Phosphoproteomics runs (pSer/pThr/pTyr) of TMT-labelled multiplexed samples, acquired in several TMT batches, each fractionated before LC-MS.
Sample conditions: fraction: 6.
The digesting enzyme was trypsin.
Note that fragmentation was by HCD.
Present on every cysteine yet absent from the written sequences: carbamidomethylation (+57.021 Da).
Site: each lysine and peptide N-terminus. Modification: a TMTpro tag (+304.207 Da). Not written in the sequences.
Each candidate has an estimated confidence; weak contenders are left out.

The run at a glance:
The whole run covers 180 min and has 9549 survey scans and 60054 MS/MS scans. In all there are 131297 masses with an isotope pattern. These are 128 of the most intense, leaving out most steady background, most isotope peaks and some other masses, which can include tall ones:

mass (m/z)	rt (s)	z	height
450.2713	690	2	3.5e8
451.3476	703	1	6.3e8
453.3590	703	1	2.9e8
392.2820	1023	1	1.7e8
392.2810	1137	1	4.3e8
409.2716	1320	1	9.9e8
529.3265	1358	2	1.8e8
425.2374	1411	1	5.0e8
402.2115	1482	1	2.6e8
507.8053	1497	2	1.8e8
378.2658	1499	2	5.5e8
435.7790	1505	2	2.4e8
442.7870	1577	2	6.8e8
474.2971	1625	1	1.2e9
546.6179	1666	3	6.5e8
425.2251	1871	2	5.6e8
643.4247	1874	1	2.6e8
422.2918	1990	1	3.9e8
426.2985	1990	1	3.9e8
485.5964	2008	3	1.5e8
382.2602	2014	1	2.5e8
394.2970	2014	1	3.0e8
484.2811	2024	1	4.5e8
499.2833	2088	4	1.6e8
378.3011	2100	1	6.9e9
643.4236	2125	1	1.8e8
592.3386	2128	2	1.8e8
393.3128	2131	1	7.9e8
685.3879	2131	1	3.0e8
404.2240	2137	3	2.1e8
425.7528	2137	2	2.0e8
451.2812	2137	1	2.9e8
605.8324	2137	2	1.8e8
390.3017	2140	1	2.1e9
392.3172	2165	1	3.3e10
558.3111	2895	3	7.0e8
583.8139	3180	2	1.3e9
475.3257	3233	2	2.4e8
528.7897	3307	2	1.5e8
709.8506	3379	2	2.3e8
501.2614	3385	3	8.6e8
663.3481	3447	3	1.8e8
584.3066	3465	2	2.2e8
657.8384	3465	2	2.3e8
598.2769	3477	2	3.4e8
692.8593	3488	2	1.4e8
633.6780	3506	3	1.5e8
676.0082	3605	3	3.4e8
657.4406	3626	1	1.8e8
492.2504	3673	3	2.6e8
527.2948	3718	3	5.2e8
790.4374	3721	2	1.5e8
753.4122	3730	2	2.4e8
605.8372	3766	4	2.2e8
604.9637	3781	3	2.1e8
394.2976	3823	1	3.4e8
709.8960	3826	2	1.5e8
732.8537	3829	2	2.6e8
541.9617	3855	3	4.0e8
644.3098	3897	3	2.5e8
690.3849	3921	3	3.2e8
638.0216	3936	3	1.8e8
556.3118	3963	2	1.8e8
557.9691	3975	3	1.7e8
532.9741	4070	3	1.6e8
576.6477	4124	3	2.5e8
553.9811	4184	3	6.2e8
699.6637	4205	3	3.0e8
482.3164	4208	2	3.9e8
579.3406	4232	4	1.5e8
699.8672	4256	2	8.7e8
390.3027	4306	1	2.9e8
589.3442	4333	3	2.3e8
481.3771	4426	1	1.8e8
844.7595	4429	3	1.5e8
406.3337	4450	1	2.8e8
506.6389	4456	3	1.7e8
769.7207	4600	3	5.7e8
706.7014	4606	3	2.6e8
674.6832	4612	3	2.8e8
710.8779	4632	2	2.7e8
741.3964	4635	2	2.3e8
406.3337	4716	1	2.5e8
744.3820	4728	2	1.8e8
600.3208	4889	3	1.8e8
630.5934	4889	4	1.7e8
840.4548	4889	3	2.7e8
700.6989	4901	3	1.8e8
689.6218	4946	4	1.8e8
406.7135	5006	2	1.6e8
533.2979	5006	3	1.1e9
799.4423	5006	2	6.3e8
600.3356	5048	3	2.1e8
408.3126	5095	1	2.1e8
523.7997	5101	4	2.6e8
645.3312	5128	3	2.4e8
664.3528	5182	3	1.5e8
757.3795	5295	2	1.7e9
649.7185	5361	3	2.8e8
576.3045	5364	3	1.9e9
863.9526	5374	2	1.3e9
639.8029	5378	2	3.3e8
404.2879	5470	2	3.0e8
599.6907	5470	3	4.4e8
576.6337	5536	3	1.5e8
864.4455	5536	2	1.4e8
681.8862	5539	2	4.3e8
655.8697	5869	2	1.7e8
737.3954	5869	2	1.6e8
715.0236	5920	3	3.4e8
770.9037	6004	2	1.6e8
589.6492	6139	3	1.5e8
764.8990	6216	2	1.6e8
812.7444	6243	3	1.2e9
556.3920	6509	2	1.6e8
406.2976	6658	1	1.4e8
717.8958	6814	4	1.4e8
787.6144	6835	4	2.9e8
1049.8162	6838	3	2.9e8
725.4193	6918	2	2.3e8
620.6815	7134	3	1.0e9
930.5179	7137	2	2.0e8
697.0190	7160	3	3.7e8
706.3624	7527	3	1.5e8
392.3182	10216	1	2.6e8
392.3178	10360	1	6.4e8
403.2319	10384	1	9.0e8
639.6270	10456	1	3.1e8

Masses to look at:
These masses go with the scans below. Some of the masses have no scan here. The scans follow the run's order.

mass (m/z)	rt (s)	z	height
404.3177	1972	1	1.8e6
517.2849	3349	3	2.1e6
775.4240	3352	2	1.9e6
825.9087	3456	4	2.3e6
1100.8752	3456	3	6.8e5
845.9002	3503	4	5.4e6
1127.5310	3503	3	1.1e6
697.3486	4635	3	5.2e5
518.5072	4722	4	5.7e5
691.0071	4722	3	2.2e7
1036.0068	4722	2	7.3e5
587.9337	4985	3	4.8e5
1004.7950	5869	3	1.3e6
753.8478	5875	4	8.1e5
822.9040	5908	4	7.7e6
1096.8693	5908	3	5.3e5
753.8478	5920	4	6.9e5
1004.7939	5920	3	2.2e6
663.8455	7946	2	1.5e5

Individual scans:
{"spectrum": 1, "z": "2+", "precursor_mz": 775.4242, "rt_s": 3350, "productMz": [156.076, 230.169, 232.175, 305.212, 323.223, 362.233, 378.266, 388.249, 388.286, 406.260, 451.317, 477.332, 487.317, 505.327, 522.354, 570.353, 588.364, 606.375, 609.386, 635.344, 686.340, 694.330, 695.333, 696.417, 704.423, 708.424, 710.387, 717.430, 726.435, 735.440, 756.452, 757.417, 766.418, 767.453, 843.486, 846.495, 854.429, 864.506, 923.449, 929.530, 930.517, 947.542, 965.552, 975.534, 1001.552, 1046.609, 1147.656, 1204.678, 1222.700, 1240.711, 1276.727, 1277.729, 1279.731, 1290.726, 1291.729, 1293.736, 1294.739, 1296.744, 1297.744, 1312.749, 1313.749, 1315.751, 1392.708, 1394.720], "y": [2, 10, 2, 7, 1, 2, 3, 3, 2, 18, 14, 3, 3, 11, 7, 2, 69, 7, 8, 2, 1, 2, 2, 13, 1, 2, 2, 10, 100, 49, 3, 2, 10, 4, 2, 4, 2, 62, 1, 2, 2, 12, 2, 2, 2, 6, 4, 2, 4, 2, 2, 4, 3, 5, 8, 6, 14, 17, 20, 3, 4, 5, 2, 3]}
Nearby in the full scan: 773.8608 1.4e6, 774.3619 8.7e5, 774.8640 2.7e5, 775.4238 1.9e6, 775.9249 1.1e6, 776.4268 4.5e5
Peaks accounted for: {"451.317": "y1", "522.354": "y2", "609.386": "y3", "696.417": "y4", "767.453": "y5", "864.506": "y6", "406.260": "b1", "505.327": "b2", "686.340": "b3", "854.429": "b5", "846.495": "y6-H2O", "947.542": "y7-H3PO4", "1046.609": "y8-H3PO4", "487.317": "b2-H2O", "588.364": "b3-H3PO4", "756.452": "b5-H3PO4", "843.486": "b6-H3PO4", "923.449": "b6-H2O", "930.517": "b7-H3PO4", "1001.552": "b8-H3PO4", "378.266": "a1", "477.332": "a2", "726.435": "prec-H3PO4++", "766.418": "prec-H2O++", "305.212": "cleaved tag"}
Suggested sequence: TVT[+79.9663]PASSAK (confidence 0.99)

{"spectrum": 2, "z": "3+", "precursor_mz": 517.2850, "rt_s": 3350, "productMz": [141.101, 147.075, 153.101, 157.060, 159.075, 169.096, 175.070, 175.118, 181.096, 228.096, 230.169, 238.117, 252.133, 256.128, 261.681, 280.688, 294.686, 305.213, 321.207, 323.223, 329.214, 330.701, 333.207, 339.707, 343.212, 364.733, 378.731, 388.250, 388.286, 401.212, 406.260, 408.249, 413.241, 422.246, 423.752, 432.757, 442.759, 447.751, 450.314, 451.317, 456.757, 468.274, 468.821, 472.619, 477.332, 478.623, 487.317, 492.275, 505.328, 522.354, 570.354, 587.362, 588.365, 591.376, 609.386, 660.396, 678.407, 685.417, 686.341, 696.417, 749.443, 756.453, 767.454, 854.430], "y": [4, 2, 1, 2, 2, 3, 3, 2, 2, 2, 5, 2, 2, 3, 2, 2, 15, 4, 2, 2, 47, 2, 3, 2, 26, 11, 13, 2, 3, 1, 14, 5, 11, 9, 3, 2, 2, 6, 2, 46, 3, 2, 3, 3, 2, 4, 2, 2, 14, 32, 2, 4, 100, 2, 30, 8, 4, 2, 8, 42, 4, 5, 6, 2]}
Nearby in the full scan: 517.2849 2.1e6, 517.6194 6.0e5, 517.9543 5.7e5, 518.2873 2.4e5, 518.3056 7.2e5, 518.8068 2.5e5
Same neutral mass as scan 1, in a different charge state and at about the same time. Recurring here: scan 1's b2, b3, b5, y1, y2, y3, y4 and y5.
Peaks accounted for: {"451.317": "y1", "522.354": "y2", "261.681": "y2++", "609.386": "y3", "696.417": "y4", "767.454": "y5", "432.757": "y6++", "406.260": "b1", "505.328": "b2", "686.341": "b3", "854.430": "b5", "591.376": "y3-H2O", "678.407": "y4-H2O", "339.707": "y4-H2O++", "749.443": "y5-H2O", "423.752": "y6-H2O++", "487.317": "b2-H2O", "588.365": "b3-H3PO4", "685.417": "b4-H3PO4", "756.453": "b5-H3PO4", "477.332": "a2", "141.101": "int PA-CO", "147.075": "int SS-CO", "157.060": "int SS-H2O", "159.075": "int AS", "169.096": "int PA", "175.070": "int SS", "238.117": "int PAS-H2O", "256.128": "int PAS", "305.213": "cleaved tag"}
Suggested sequence: TVT[+79.9663]PASSAK (confidence 0.99)

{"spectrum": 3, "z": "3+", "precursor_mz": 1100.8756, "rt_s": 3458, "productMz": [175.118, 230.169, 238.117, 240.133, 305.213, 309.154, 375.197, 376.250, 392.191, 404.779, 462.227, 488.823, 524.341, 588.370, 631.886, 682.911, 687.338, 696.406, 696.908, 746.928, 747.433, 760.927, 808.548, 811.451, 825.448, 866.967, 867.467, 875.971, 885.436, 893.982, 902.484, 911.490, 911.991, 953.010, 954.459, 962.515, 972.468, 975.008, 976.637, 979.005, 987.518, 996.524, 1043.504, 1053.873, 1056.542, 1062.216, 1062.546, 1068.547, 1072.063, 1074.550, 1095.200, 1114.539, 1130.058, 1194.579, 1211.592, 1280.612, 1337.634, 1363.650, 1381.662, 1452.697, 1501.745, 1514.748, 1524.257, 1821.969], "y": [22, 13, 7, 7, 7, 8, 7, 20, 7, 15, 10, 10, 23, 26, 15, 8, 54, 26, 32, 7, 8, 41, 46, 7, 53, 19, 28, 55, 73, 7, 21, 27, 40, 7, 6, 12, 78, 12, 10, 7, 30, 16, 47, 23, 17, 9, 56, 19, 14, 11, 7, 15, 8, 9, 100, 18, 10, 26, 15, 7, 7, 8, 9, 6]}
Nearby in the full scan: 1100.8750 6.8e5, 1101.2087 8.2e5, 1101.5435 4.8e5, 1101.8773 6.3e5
Peaks accounted for: {"175.118": "y1", "375.197": "y3", "462.227": "y4", "687.338": "y6", "885.436": "y8", "972.468": "y9", "1043.504": "y10", "1114.539": "y11", "1211.592": "y12", "376.250": "b1", "808.548": "b2", "404.779": "b2++", "976.637": "b4", "488.823": "b4++", "524.341": "b5++", "588.370": "b6++", "631.886": "b7++", "696.406": "b8++", "760.927": "b9++", "825.448": "b10++", "875.971": "b11++", "1821.969": "b12", "911.490": "b12++", "954.459": "y9-H2O", "1280.612": "y13-H3PO4", "1381.662": "y14-H3PO4", "1452.697": "y15-H3PO4", "866.967": "b11-H2O++", "902.484": "b12-H2O++", "953.010": "b13-H2O++", "996.524": "b14-H3PO4++", "1095.200": "prec-NH3+++", "240.133": "int PAA", "305.213": "cleaved tag", "696.908": "b8++ isotope", "867.467": "b11-H2O++ isotope", "911.991": "b12++ isotope"}
Suggested sequence: AKPAAQSEEETATS[+79.9663]PAASPTPQSAER (confidence 0.95)

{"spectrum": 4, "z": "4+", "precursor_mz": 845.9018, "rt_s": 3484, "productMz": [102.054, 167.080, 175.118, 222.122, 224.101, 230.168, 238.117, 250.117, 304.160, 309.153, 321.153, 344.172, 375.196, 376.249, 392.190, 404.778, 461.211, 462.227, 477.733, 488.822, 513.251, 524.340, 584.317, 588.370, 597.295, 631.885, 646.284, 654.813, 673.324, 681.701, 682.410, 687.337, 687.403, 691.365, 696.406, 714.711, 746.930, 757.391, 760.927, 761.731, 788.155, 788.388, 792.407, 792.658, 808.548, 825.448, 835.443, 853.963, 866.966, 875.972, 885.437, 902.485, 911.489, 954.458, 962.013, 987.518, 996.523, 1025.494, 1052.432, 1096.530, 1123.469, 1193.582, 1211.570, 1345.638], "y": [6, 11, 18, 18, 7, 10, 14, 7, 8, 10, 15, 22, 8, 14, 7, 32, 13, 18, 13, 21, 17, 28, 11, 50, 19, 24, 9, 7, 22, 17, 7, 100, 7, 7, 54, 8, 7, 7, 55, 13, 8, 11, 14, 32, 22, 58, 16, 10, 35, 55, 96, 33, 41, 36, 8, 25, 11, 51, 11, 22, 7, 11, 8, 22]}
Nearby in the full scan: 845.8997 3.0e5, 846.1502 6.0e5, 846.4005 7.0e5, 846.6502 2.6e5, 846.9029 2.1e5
Compared with scan 3, the neutral mass is about 79.97 Da heavier. Recurring here: scan 3's b10++, b11++, b12++, y1, y3, y4, y6 and y8. Moved by the same mass: that scan's y9 to 1052.432, y10 to 1123.469.
Peaks accounted for: {"175.118": "y1", "304.160": "y2", "375.196": "y3", "462.227": "y4", "687.337": "y6", "344.172": "y6++", "788.388": "y7", "885.437": "y8", "1052.432": "y9", "1123.469": "y10", "646.284": "y12++", "376.249": "b1", "808.548": "b2", "404.778": "b2++", "488.822": "b4++", "524.340": "b5++", "588.370": "b6++", "631.885": "b7++", "696.406": "b8++", "760.927": "b9++", "825.448": "b10++", "875.972": "b11++", "911.489": "b12++", "962.013": "b13++", "954.458": "y9-H3PO4", "477.733": "y9-H3PO4++", "1025.494": "y10-H3PO4", "513.251": "y10-H3PO4++", "1096.530": "y11-H3PO4", "1193.582": "y12-H3PO4", "597.295": "y12-H3PO4++", "687.403": "b8-H2O++", "866.966": "b11-H2O++", "902.485": "b12-H2O++", "996.523": "b14-H3PO4++", "102.054": "immonium E"}
Suggested sequence: AKPAAQSEEETATS[+79.9663]PAAS[+79.9663]PTPQSAER (confidence 0.95)

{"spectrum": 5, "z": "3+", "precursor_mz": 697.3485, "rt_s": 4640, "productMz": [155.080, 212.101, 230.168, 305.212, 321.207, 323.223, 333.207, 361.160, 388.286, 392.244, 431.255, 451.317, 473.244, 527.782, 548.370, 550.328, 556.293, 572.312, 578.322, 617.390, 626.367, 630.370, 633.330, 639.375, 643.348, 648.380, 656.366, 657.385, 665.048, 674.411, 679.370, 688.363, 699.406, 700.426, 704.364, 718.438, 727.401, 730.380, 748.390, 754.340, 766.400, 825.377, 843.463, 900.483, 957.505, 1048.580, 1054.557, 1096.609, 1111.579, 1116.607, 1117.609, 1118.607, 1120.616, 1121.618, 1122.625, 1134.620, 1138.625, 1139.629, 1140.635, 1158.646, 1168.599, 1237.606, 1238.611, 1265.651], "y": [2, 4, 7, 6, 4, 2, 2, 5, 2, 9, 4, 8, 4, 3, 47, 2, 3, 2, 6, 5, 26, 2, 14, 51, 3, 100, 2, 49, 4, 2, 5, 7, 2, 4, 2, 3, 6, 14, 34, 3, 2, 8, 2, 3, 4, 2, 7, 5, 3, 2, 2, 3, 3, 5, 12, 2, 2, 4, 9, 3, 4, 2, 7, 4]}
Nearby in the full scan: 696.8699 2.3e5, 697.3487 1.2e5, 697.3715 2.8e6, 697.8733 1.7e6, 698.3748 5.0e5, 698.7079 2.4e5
Peaks accounted for: {"473.244": "y5", "572.312": "y6", "643.348": "y7", "730.380": "y8", "843.463": "y9", "900.483": "y10", "957.505": "y11", "1054.557": "y12", "527.782": "y12++", "1111.579": "y13", "556.293": "y13++", "1168.599": "y14", "1265.651": "y15", "633.330": "y15++", "754.340": "b5", "825.377": "b6", "431.255": "b2-H3PO4", "656.366": "b5-H3PO4", "727.401": "b6-H3PO4", "305.212": "cleaved tag"}
Suggested sequence: GS[+79.9663]PAGAPGGPGGLSAVGSGPR (confidence 0.99)

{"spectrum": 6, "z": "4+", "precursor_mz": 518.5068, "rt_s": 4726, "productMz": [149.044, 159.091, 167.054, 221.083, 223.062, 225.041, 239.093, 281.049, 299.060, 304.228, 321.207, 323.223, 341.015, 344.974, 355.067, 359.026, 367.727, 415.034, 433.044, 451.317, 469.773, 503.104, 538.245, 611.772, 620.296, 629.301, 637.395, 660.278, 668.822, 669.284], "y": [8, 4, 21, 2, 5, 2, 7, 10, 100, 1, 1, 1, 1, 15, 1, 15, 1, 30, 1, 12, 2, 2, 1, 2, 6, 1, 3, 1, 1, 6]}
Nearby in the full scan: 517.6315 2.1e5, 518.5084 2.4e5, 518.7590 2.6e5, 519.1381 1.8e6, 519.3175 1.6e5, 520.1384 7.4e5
Peaks accounted for: {"451.317": "y1", "637.395": "y2", "367.727": "y3++", "611.772": "b7++", "669.284": "b8++", "538.245": "b6-H2O++", "620.296": "b8-H3PO4++", "660.278": "b8-H2O++", "668.822": "b9-H3PO4++", "159.091": "immonium W"}
Suggested sequence: RQSSS[+79.9663]YEDPWK (confidence 0.30) / RQSS[+79.9663]SYEDPWK (confidence 0.25) / RQS[+79.9663]SSYEDPWK (confidence 0.15)
Positional isomers that this scan does not fully resolve.

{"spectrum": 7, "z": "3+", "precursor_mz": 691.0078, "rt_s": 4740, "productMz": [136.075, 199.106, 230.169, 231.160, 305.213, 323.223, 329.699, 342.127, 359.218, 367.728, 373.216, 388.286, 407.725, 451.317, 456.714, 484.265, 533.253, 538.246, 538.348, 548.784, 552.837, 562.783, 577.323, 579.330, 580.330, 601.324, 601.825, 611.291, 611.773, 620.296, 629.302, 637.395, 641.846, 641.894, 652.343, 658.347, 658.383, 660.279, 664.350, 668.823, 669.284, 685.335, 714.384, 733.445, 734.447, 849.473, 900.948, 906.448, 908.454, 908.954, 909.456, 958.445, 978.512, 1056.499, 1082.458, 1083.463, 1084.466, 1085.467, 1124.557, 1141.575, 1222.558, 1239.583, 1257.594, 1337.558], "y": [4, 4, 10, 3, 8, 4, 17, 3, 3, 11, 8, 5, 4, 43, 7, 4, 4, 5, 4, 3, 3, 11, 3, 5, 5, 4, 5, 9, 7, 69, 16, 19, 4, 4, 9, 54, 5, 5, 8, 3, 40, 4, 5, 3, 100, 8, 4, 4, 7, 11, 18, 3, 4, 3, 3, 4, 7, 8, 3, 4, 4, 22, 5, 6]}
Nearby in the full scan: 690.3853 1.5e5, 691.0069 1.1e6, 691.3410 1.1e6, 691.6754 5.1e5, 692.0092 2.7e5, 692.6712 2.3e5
Peaks accounted for: {"451.317": "y1", "637.395": "y2", "734.447": "y3", "367.728": "y3++", "849.473": "y4", "978.512": "y5", "1141.575": "y6", "231.160": "b1++", "611.773": "b7++", "1337.558": "b8", "669.284": "b8++", "359.218": "y3-NH3++", "329.699": "b3-H3PO4++", "373.216": "b4-H3PO4++", "456.714": "b5-H2O++", "538.246": "b6-H2O++", "1124.557": "b7-H3PO4", "562.783": "b7-H3PO4++", "1239.583": "b8-H3PO4", "620.296": "b8-H3PO4++", "660.279": "b8-H2O++", "668.823": "b9-H3PO4++", "658.347": "prec-H3PO4+++", "685.335": "prec-NH3+++", "342.127": "int EDP", "136.075": "immonium Y", "305.213": "cleaved tag"}
Suggested sequence: RQS[+79.9663]SSYEDPWK (confidence 0.95)

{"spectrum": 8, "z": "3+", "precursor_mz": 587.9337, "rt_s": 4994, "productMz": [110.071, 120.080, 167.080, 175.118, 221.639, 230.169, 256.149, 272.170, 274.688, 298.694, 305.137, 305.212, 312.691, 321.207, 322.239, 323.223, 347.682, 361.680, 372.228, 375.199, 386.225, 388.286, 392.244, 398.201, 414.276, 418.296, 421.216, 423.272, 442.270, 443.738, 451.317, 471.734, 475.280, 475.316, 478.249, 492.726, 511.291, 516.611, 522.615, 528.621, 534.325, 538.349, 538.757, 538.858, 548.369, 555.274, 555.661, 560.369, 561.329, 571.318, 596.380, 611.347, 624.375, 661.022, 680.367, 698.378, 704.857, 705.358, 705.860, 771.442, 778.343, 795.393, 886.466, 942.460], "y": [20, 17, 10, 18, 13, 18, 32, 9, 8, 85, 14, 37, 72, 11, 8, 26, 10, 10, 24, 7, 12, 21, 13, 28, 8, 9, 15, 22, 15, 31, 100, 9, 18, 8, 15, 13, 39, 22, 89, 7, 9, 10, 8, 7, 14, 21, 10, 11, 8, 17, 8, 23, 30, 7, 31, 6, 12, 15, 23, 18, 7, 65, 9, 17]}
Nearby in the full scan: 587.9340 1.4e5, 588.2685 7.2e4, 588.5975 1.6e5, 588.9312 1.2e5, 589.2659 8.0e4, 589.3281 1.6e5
Peaks accounted for: {"451.317": "y1", "611.347": "y2", "778.343": "y3", "442.270": "b1", "221.639": "b1++", "305.137": "b2++", "361.680": "b3++", "492.726": "b5++", "680.367": "y3-H3PO4", "795.393": "y4-H3PO4", "398.201": "y4-H3PO4++", "942.460": "y5-H3PO4", "471.734": "y5-H3PO4++", "511.291": "b2-H3PO4", "256.149": "b2-H3PO4++", "624.375": "b3-H3PO4", "312.691": "b3-H3PO4++", "771.442": "b4-H3PO4", "386.225": "b4-H3PO4++", "886.466": "b5-H3PO4", "443.738": "b5-H3PO4++", "414.276": "a1", "555.274": "prec-H3PO4+++", "110.071": "immonium H", "120.080": "immonium F", "305.212": "cleaved tag"}
Suggested sequence: HS[+79.9663]LFDS[+79.9663]CK (confidence 0.99)

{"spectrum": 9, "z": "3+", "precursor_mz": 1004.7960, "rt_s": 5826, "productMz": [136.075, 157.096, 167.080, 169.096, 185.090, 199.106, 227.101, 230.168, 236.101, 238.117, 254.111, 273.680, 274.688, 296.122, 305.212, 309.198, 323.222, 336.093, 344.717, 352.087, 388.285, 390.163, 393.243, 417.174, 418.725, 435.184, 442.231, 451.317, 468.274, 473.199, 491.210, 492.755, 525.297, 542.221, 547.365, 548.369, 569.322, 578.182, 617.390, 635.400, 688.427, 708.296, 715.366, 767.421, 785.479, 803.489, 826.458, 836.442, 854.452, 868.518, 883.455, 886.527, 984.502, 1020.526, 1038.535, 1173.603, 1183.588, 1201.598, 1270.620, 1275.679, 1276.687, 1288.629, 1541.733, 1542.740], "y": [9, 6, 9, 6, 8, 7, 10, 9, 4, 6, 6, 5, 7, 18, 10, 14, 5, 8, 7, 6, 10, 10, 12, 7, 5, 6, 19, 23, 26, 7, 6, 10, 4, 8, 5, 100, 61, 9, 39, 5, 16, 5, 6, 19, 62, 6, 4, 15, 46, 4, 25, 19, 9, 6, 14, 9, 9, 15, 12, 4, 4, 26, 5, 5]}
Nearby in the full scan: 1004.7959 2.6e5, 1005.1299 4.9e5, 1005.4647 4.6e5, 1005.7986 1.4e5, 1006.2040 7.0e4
Peaks accounted for: {"451.317": "y1", "548.369": "y2", "274.688": "y2++", "715.366": "y3", "883.455": "y5", "442.231": "y5++", "984.502": "y6", "492.755": "y6++", "468.274": "b1", "569.322": "b2", "767.421": "b4", "854.452": "b5", "1038.535": "b7", "1201.598": "b8", "1288.629": "b9", "617.390": "y3-H3PO4", "309.198": "y3-H3PO4++", "688.427": "y4-H3PO4", "344.717": "y4-H3PO4++", "785.479": "y5-H3PO4", "393.243": "y5-H3PO4++", "886.527": "y6-H3PO4", "525.297": "y7-H3PO4++", "1275.679": "y9-H3PO4", "836.442": "b5-H2O", "1020.526": "b7-H2O", "1183.588": "b8-H2O", "1270.620": "b9-H2O", "1541.733": "b12-H3PO4", "826.458": "a5", "1173.603": "a8", "157.096": "int SP-CO", "167.080": "int SP-H2O", "169.096": "int PA", "185.090": "int SP", "199.106": "int TP", "227.101": "int PE", "336.093": "int PAS[+79.9663]", "352.087": "int PSS[+79.9663]", "390.163": "int PEY", "435.184": "int SPSY", "491.210": "int PEYT", "578.182": "int PSS[+79.9663]PE", "136.075": "immonium Y", "305.212": "cleaved tag", "1276.687": "y9-H3PO4 isotope", "1542.740": "b12-H3PO4 isotope"}
Suggested sequence: YTPTSPSYSPSS[+79.9663]PEYTPAS[+79.9663]PK (confidence 0.80) / YTPTSPSYSPS[+79.9663]SPEYTPAS[+79.9663]PK (confidence 0.15)
Positional isomers that this scan does not fully resolve.

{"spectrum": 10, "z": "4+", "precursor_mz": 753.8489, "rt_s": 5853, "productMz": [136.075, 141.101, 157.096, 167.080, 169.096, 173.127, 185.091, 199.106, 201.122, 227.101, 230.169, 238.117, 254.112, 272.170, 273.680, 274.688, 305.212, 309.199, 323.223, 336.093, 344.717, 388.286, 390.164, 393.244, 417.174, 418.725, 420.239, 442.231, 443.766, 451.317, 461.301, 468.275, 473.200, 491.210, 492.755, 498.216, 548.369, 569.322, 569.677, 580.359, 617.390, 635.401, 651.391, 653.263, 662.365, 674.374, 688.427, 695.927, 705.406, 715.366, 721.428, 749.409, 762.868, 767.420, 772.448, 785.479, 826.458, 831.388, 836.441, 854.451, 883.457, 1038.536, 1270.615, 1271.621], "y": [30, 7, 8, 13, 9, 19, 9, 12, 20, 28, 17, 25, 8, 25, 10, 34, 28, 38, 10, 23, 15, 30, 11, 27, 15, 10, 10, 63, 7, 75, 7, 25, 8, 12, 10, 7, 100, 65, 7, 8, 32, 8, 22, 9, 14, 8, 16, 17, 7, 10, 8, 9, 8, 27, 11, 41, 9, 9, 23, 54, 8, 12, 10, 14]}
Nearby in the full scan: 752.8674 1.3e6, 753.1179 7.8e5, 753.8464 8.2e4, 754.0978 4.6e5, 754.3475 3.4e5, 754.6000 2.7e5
Peaks accounted for: {"451.317": "y1", "548.369": "y2", "274.688": "y2++", "715.366": "y3", "883.457": "y5", "442.231": "y5++", "492.755": "y6++", "468.275": "b1", "569.322": "b2", "767.420": "b4", "854.451": "b5", "1038.536": "b7", "617.390": "y3-H3PO4", "309.199": "y3-H3PO4++", "688.427": "y4-H3PO4", "344.717": "y4-H3PO4++", "785.479": "y5-H3PO4", "393.244": "y5-H3PO4++", "443.766": "y6-H3PO4++", "749.409": "b4-H2O", "836.441": "b5-H2O", "1270.615": "b9-H3PO4", "826.458": "a5", "141.101": "int PA-CO", "157.096": "int SP-CO", "167.080": "int SP-H2O", "169.096": "int PA", "185.091": "int SP", "199.106": "int TP", "227.101": "int PE", "336.093": "int PAS[+79.9663]", "390.164": "int PEY", "491.210": "int PEYT", "498.216": "int PSSPE", "136.075": "immonium Y", "305.212": "cleaved tag", "1271.621": "b9-H3PO4 isotope"}
Suggested sequence: YTPTSPSYS[+79.9663]PSSPEYTPAS[+79.9663]PK (confidence 0.45) / YTPTSPSYSPSS[+79.9663]PEYTPAS[+79.9663]PK (confidence 0.35) / YTPTSPSYSPS[+79.9663]SPEYTPAS[+79.9663]PK (confidence 0.10)
Positional isomers that this scan does not fully resolve.

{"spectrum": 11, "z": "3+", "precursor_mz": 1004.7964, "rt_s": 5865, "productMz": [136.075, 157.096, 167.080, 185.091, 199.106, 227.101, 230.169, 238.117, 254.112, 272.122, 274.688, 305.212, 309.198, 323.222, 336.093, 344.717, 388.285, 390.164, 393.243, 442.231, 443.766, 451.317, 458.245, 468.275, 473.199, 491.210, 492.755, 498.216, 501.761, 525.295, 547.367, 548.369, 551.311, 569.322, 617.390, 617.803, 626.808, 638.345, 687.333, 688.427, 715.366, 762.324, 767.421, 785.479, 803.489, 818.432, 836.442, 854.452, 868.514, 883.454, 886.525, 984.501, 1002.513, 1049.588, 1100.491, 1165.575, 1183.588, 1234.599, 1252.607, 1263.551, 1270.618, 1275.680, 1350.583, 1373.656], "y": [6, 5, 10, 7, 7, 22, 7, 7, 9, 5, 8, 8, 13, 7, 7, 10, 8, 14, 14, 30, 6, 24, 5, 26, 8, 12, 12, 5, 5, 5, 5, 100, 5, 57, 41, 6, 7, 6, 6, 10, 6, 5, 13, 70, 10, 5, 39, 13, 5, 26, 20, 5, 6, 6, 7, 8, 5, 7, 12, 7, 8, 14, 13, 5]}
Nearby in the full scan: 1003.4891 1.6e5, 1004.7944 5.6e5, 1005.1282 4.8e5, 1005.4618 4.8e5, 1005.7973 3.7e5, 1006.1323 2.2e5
Peaks accounted for: {"451.317": "y1", "548.369": "y2", "274.688": "y2++", "715.366": "y3", "883.454": "y5", "442.231": "y5++", "984.501": "y6", "492.755": "y6++", "1373.656": "y9", "687.333": "y9++", "468.275": "b1", "569.322": "b2", "767.421": "b4", "617.390": "y3-H3PO4", "309.198": "y3-H3PO4++", "688.427": "y4-H3PO4", "344.717": "y4-H3PO4++", "785.479": "y5-H3PO4", "393.243": "y5-H3PO4++", "886.525": "y6-H3PO4", "443.766": "y6-H3PO4++", "1049.588": "y7-H3PO4", "525.295": "y7-H3PO4++", "1275.680": "y9-H3PO4", "638.345": "y9-H3PO4++", "551.311": "b2-H2O", "836.442": "b5-H3PO4", "1100.491": "b7-H2O", "1183.588": "b8-H3PO4", "1263.551": "b8-H2O", "1270.618": "b9-H3PO4", "1350.583": "b9-H2O", "157.096": "int PS-CO", "167.080": "int PS-H2O", "185.091": "int PS", "199.106": "int TP", "227.101": "int PE", "254.112": "int SPS-H2O", "272.122": "int SPS", "336.093": "int PAS[+79.9663]", "390.164": "int PEY", "491.210": "int PEYT", "498.216": "int PSSPE", "136.075": "immonium Y", "305.212": "cleaved tag"}
Suggested sequence: YTPTS[+79.9663]PSYSPSSPEYTPAS[+79.9663]PK (confidence 0.50) / YTPTSPS[+79.9663]YSPSSPEYTPAS[+79.9663]PK (confidence 0.40)
Positional isomers that this scan does not fully resolve.

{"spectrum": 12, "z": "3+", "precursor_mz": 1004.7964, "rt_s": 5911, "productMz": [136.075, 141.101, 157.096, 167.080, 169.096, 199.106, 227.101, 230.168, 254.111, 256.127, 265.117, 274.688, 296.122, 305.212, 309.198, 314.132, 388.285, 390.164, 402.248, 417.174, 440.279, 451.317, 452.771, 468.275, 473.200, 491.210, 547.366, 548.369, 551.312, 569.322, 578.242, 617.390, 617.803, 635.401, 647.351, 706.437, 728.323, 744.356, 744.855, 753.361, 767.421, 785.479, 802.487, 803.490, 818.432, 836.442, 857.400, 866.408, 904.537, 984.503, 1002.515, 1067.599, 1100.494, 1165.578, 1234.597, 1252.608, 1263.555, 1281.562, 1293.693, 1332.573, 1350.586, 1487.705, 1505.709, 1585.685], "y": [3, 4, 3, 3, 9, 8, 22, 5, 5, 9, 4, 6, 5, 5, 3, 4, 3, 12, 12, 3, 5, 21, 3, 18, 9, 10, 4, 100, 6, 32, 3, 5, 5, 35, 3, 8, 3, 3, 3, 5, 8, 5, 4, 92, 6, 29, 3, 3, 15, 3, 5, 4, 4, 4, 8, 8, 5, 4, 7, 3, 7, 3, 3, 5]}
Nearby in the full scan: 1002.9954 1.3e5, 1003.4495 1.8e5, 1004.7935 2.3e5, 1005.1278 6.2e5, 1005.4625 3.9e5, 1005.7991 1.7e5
Peaks accounted for: {"451.317": "y1", "548.369": "y2", "274.688": "y2++", "635.401": "y3", "706.437": "y4", "803.490": "y5", "402.248": "y5++", "904.537": "y6", "452.771": "y6++", "1067.599": "y7", "1293.693": "y9", "647.351": "y9++", "866.408": "y13++", "468.275": "b1", "569.322": "b2", "767.421": "b4", "1281.562": "b8", "617.390": "y3-H2O", "309.198": "y3-H2O++", "785.479": "y5-H2O", "857.400": "y13-H2O++", "551.312": "b2-H2O", "836.442": "b5-H3PO4", "1100.494": "b7-H2O", "1263.555": "b8-H2O", "1350.586": "b9-H3PO4", "440.279": "a1", "141.101": "int PA-CO", "169.096": "int PA", "199.106": "int TP", "227.101": "int PE", "256.127": "int PAS", "265.117": "int YT", "296.122": "int SPE-H2O", "314.132": "int SPE", "390.164": "int PEY", "491.210": "int PEYT", "136.075": "immonium Y", "305.212": "cleaved tag"}
Suggested sequence: YTPTS[+79.9663]PSYS[+79.9663]PSSPEYTPASPK (confidence 0.65) / YTPTS[+79.9663]PSYSPSS[+79.9663]PEYTPASPK (confidence 0.20) / YTPTS[+79.9663]PS[+79.9663]YSPSSPEYTPASPK (confidence 0.10)
Positional isomers that this scan does not fully resolve.

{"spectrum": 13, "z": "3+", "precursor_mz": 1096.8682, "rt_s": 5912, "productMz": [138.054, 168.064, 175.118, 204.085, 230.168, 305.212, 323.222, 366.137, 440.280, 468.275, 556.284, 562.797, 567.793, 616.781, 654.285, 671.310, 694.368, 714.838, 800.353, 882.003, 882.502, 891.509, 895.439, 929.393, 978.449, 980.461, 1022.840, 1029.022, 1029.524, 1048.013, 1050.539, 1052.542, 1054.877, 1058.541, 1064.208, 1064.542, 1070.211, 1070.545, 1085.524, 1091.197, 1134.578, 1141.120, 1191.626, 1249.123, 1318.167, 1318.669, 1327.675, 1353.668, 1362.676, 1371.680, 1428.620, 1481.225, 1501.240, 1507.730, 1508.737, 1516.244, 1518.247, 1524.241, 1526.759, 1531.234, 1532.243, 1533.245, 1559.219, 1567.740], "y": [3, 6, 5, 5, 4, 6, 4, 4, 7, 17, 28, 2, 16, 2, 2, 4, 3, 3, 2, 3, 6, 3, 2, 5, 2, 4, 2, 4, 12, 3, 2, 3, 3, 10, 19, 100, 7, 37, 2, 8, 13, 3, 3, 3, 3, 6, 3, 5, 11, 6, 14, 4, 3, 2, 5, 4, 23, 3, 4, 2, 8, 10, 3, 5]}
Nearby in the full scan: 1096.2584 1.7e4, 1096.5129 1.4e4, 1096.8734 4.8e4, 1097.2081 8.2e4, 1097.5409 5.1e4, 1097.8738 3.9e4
Peaks accounted for: {"175.118": "y1", "556.284": "y4", "671.310": "y5", "800.353": "y6", "929.393": "y7", "1428.620": "y12", "1029.022": "y15++", "468.275": "b1", "694.368": "b3", "895.439": "b5", "616.781": "b7++", "714.838": "b9++", "654.285": "y5-NH3", "1070.545": "y16-H3PO4++", "1249.123": "y19-H3PO4++", "1134.578": "b7-H3PO4", "567.793": "b7-H3PO4++", "882.003": "b10-H3PO4++", "1318.167": "b18-H3PO4++", "440.280": "a1", "1064.208": "prec-H3PO4+++", "1091.197": "prec-NH3+++", "305.212": "cleaved tag", "1318.669": "b18-H3PO4++ isotope"}
Suggested sequence: YPESNRT[+79.9663]PVKPSSVEEEDSFFR (confidence 0.95)

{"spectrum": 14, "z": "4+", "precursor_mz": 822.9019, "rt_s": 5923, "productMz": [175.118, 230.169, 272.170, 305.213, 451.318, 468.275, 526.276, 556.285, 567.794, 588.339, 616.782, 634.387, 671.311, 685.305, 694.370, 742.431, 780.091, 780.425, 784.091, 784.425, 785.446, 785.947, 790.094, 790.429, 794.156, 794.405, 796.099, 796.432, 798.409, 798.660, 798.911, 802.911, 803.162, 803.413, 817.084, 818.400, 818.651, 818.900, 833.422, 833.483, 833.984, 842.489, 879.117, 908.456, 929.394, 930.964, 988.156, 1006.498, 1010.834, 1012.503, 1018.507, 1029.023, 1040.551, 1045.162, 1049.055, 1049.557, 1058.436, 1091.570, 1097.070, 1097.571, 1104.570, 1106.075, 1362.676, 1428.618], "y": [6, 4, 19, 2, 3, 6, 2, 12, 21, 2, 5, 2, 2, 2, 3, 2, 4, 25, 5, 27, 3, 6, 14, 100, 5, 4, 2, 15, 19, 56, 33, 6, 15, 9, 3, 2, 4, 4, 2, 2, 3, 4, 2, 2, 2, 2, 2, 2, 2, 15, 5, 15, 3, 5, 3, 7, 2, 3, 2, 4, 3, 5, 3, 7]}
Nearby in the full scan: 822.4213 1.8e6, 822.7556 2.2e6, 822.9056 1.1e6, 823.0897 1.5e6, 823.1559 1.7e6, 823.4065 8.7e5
The same neutral mass as scan 13, in a different charge state and at about the same time. Recurring here: that scan's b3, b7++, y1, y4, y5, y7, y12 and y15++.
Peaks accounted for: {"175.118": "y1", "556.285": "y4", "671.311": "y5", "929.394": "y7", "1058.436": "y8", "1428.618": "y12", "930.964": "y13++", "1029.023": "y15++", "468.275": "b1", "694.370": "b3", "526.276": "b6++", "616.782": "b7++", "567.794": "b7-H3PO4++", "798.409": "prec-H3PO4++++", "818.400": "prec-H2O++++", "818.651": "prec-NH3++++", "305.213": "cleaved tag", "798.660": "prec-H3PO4++++ isotope", "798.911": "prec-H3PO4++++ 2nd isotope", "818.900": "prec-NH3++++ isotope"}
Suggested sequence: YPESNRT[+79.9663]PVKPSSVEEEDSFFR (confidence 0.95)

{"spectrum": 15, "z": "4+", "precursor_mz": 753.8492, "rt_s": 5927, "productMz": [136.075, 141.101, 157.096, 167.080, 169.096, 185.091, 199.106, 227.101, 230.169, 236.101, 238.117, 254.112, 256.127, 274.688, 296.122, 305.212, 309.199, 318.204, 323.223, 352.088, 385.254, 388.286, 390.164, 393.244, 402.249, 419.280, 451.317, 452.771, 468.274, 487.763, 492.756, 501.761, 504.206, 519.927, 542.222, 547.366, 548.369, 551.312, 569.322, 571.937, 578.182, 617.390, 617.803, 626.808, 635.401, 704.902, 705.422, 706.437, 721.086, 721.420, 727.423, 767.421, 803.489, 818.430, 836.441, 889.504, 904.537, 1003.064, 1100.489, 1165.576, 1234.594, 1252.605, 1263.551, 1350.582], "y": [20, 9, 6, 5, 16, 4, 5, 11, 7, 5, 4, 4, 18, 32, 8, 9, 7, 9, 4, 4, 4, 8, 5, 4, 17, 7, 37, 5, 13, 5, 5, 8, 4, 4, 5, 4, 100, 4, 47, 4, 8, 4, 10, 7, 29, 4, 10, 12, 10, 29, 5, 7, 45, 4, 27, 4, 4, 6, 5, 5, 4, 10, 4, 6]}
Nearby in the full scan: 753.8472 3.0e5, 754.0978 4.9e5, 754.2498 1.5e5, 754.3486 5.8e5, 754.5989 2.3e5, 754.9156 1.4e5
Peaks accounted for: {"451.317": "y1", "548.369": "y2", "274.688": "y2++", "635.401": "y3", "318.204": "y3++", "706.437": "y4", "803.489": "y5", "402.249": "y5++", "904.537": "y6", "452.771": "y6++", "468.274": "b1", "569.322": "b2", "767.421": "b4", "617.390": "y3-H2O", "309.199": "y3-H2O++", "393.244": "y5-H2O++", "551.312": "b2-H2O", "836.441": "b5-H3PO4", "1100.489": "b7-H3PO4", "1263.551": "b8-H3PO4", "1350.582": "b9-H3PO4", "141.101": "int PA-CO", "157.096": "int SP-CO", "167.080": "int SP-H2O", "169.096": "int PA", "185.091": "int SP", "199.106": "int TP", "227.101": "int PE", "238.117": "int PAS-H2O", "256.127": "int PAS", "390.164": "int PEY", "136.075": "immonium Y", "305.212": "cleaved tag"}
Suggested sequence: YTPTS[+79.9663]PS[+79.9663]YSPSSPEYTPASPK (confidence 0.55) / YTPTS[+79.9663]PSYS[+79.9663]PSSPEYTPASPK (confidence 0.30) / YTPTS[+79.9663]PSYSPSS[+79.9663]PEYTPASPK (confidence 0.10)
Positional isomers that this scan does not fully resolve.

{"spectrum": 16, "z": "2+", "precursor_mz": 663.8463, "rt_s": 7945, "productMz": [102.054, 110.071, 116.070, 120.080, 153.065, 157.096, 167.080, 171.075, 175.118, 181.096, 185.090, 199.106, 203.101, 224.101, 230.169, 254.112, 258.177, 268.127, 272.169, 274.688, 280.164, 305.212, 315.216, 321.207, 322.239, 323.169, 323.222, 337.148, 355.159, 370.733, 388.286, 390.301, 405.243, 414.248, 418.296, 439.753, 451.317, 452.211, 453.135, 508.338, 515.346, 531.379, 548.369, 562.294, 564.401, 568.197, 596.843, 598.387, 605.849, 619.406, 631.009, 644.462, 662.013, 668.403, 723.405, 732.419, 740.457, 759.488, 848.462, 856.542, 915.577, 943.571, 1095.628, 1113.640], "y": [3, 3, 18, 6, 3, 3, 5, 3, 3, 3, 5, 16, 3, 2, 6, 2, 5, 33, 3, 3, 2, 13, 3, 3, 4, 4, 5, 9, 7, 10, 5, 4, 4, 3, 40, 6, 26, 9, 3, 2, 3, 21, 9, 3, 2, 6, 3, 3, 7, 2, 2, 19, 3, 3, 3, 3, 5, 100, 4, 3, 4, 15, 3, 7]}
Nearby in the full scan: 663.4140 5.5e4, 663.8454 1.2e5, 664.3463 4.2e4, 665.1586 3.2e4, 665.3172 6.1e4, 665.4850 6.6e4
Peaks accounted for: {"116.070": "y1", "568.197": "y5", "418.296": "b1", "531.379": "b2", "644.462": "b3", "759.488": "b4", "856.542": "b5", "943.571": "b6", "199.106": "y2-H3PO4", "453.135": "y4-H2O", "1113.640": "b8-H3PO4", "390.301": "a1", "915.577": "a6", "157.096": "int PS-CO", "167.080": "int PS-H2O", "185.090": "int PS", "305.212": "cleaved tag"}
Suggested sequence: LLLDPSST[+79.9663]P (confidence 0.90) / LLLDPSS[+79.9663]TP (confidence 0.05)
Positional isomers that this scan does not fully resolve.

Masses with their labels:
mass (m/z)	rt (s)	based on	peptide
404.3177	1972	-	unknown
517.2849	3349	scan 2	TVT[+79.9663]PASSAK
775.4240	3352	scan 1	TVT[+79.9663]PASSAK
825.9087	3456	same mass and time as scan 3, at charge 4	AKPAAQSEEETATS[+79.9663]PAASPTPQSAER
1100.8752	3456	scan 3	AKPAAQSEEETATS[+79.9663]PAASPTPQSAER
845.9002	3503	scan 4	AKPAAQSEEETATS[+79.9663]PAAS[+79.9663]PTPQSAER
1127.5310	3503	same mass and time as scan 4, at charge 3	AKPAAQSEEETATS[+79.9663]PAAS[+79.9663]PTPQSAER
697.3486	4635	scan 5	GS[+79.9663]PAGAPGGPGGLSAVGSGPR
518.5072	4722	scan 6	RQSSS[+79.9663]YEDPWK (only a guess)
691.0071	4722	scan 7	RQS[+79.9663]SSYEDPWK
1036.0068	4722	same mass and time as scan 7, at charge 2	RQS[+79.9663]SSYEDPWK
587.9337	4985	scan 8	HS[+79.9663]LFDS[+79.9663]CK
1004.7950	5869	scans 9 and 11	YTPTSPSYSPSS[+79.9663]PEYTPAS[+79.9663]PK (site uncertain)
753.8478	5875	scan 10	YTPTSPSYS[+79.9663]PSSPEYTPAS[+79.9663]PK (site uncertain)
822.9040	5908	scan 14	YPESNRT[+79.9663]PVKPSSVEEEDSFFR
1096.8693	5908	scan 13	YPESNRT[+79.9663]PVKPSSVEEEDSFFR
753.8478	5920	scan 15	YTPTS[+79.9663]PS[+79.9663]YSPSSPEYTPASPK (site uncertain)
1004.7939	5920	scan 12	YTPTS[+79.9663]PSYS[+79.9663]PSSPEYTPASPK (site uncertain)
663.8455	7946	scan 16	LLLDPSST[+79.9663]P (site uncertain)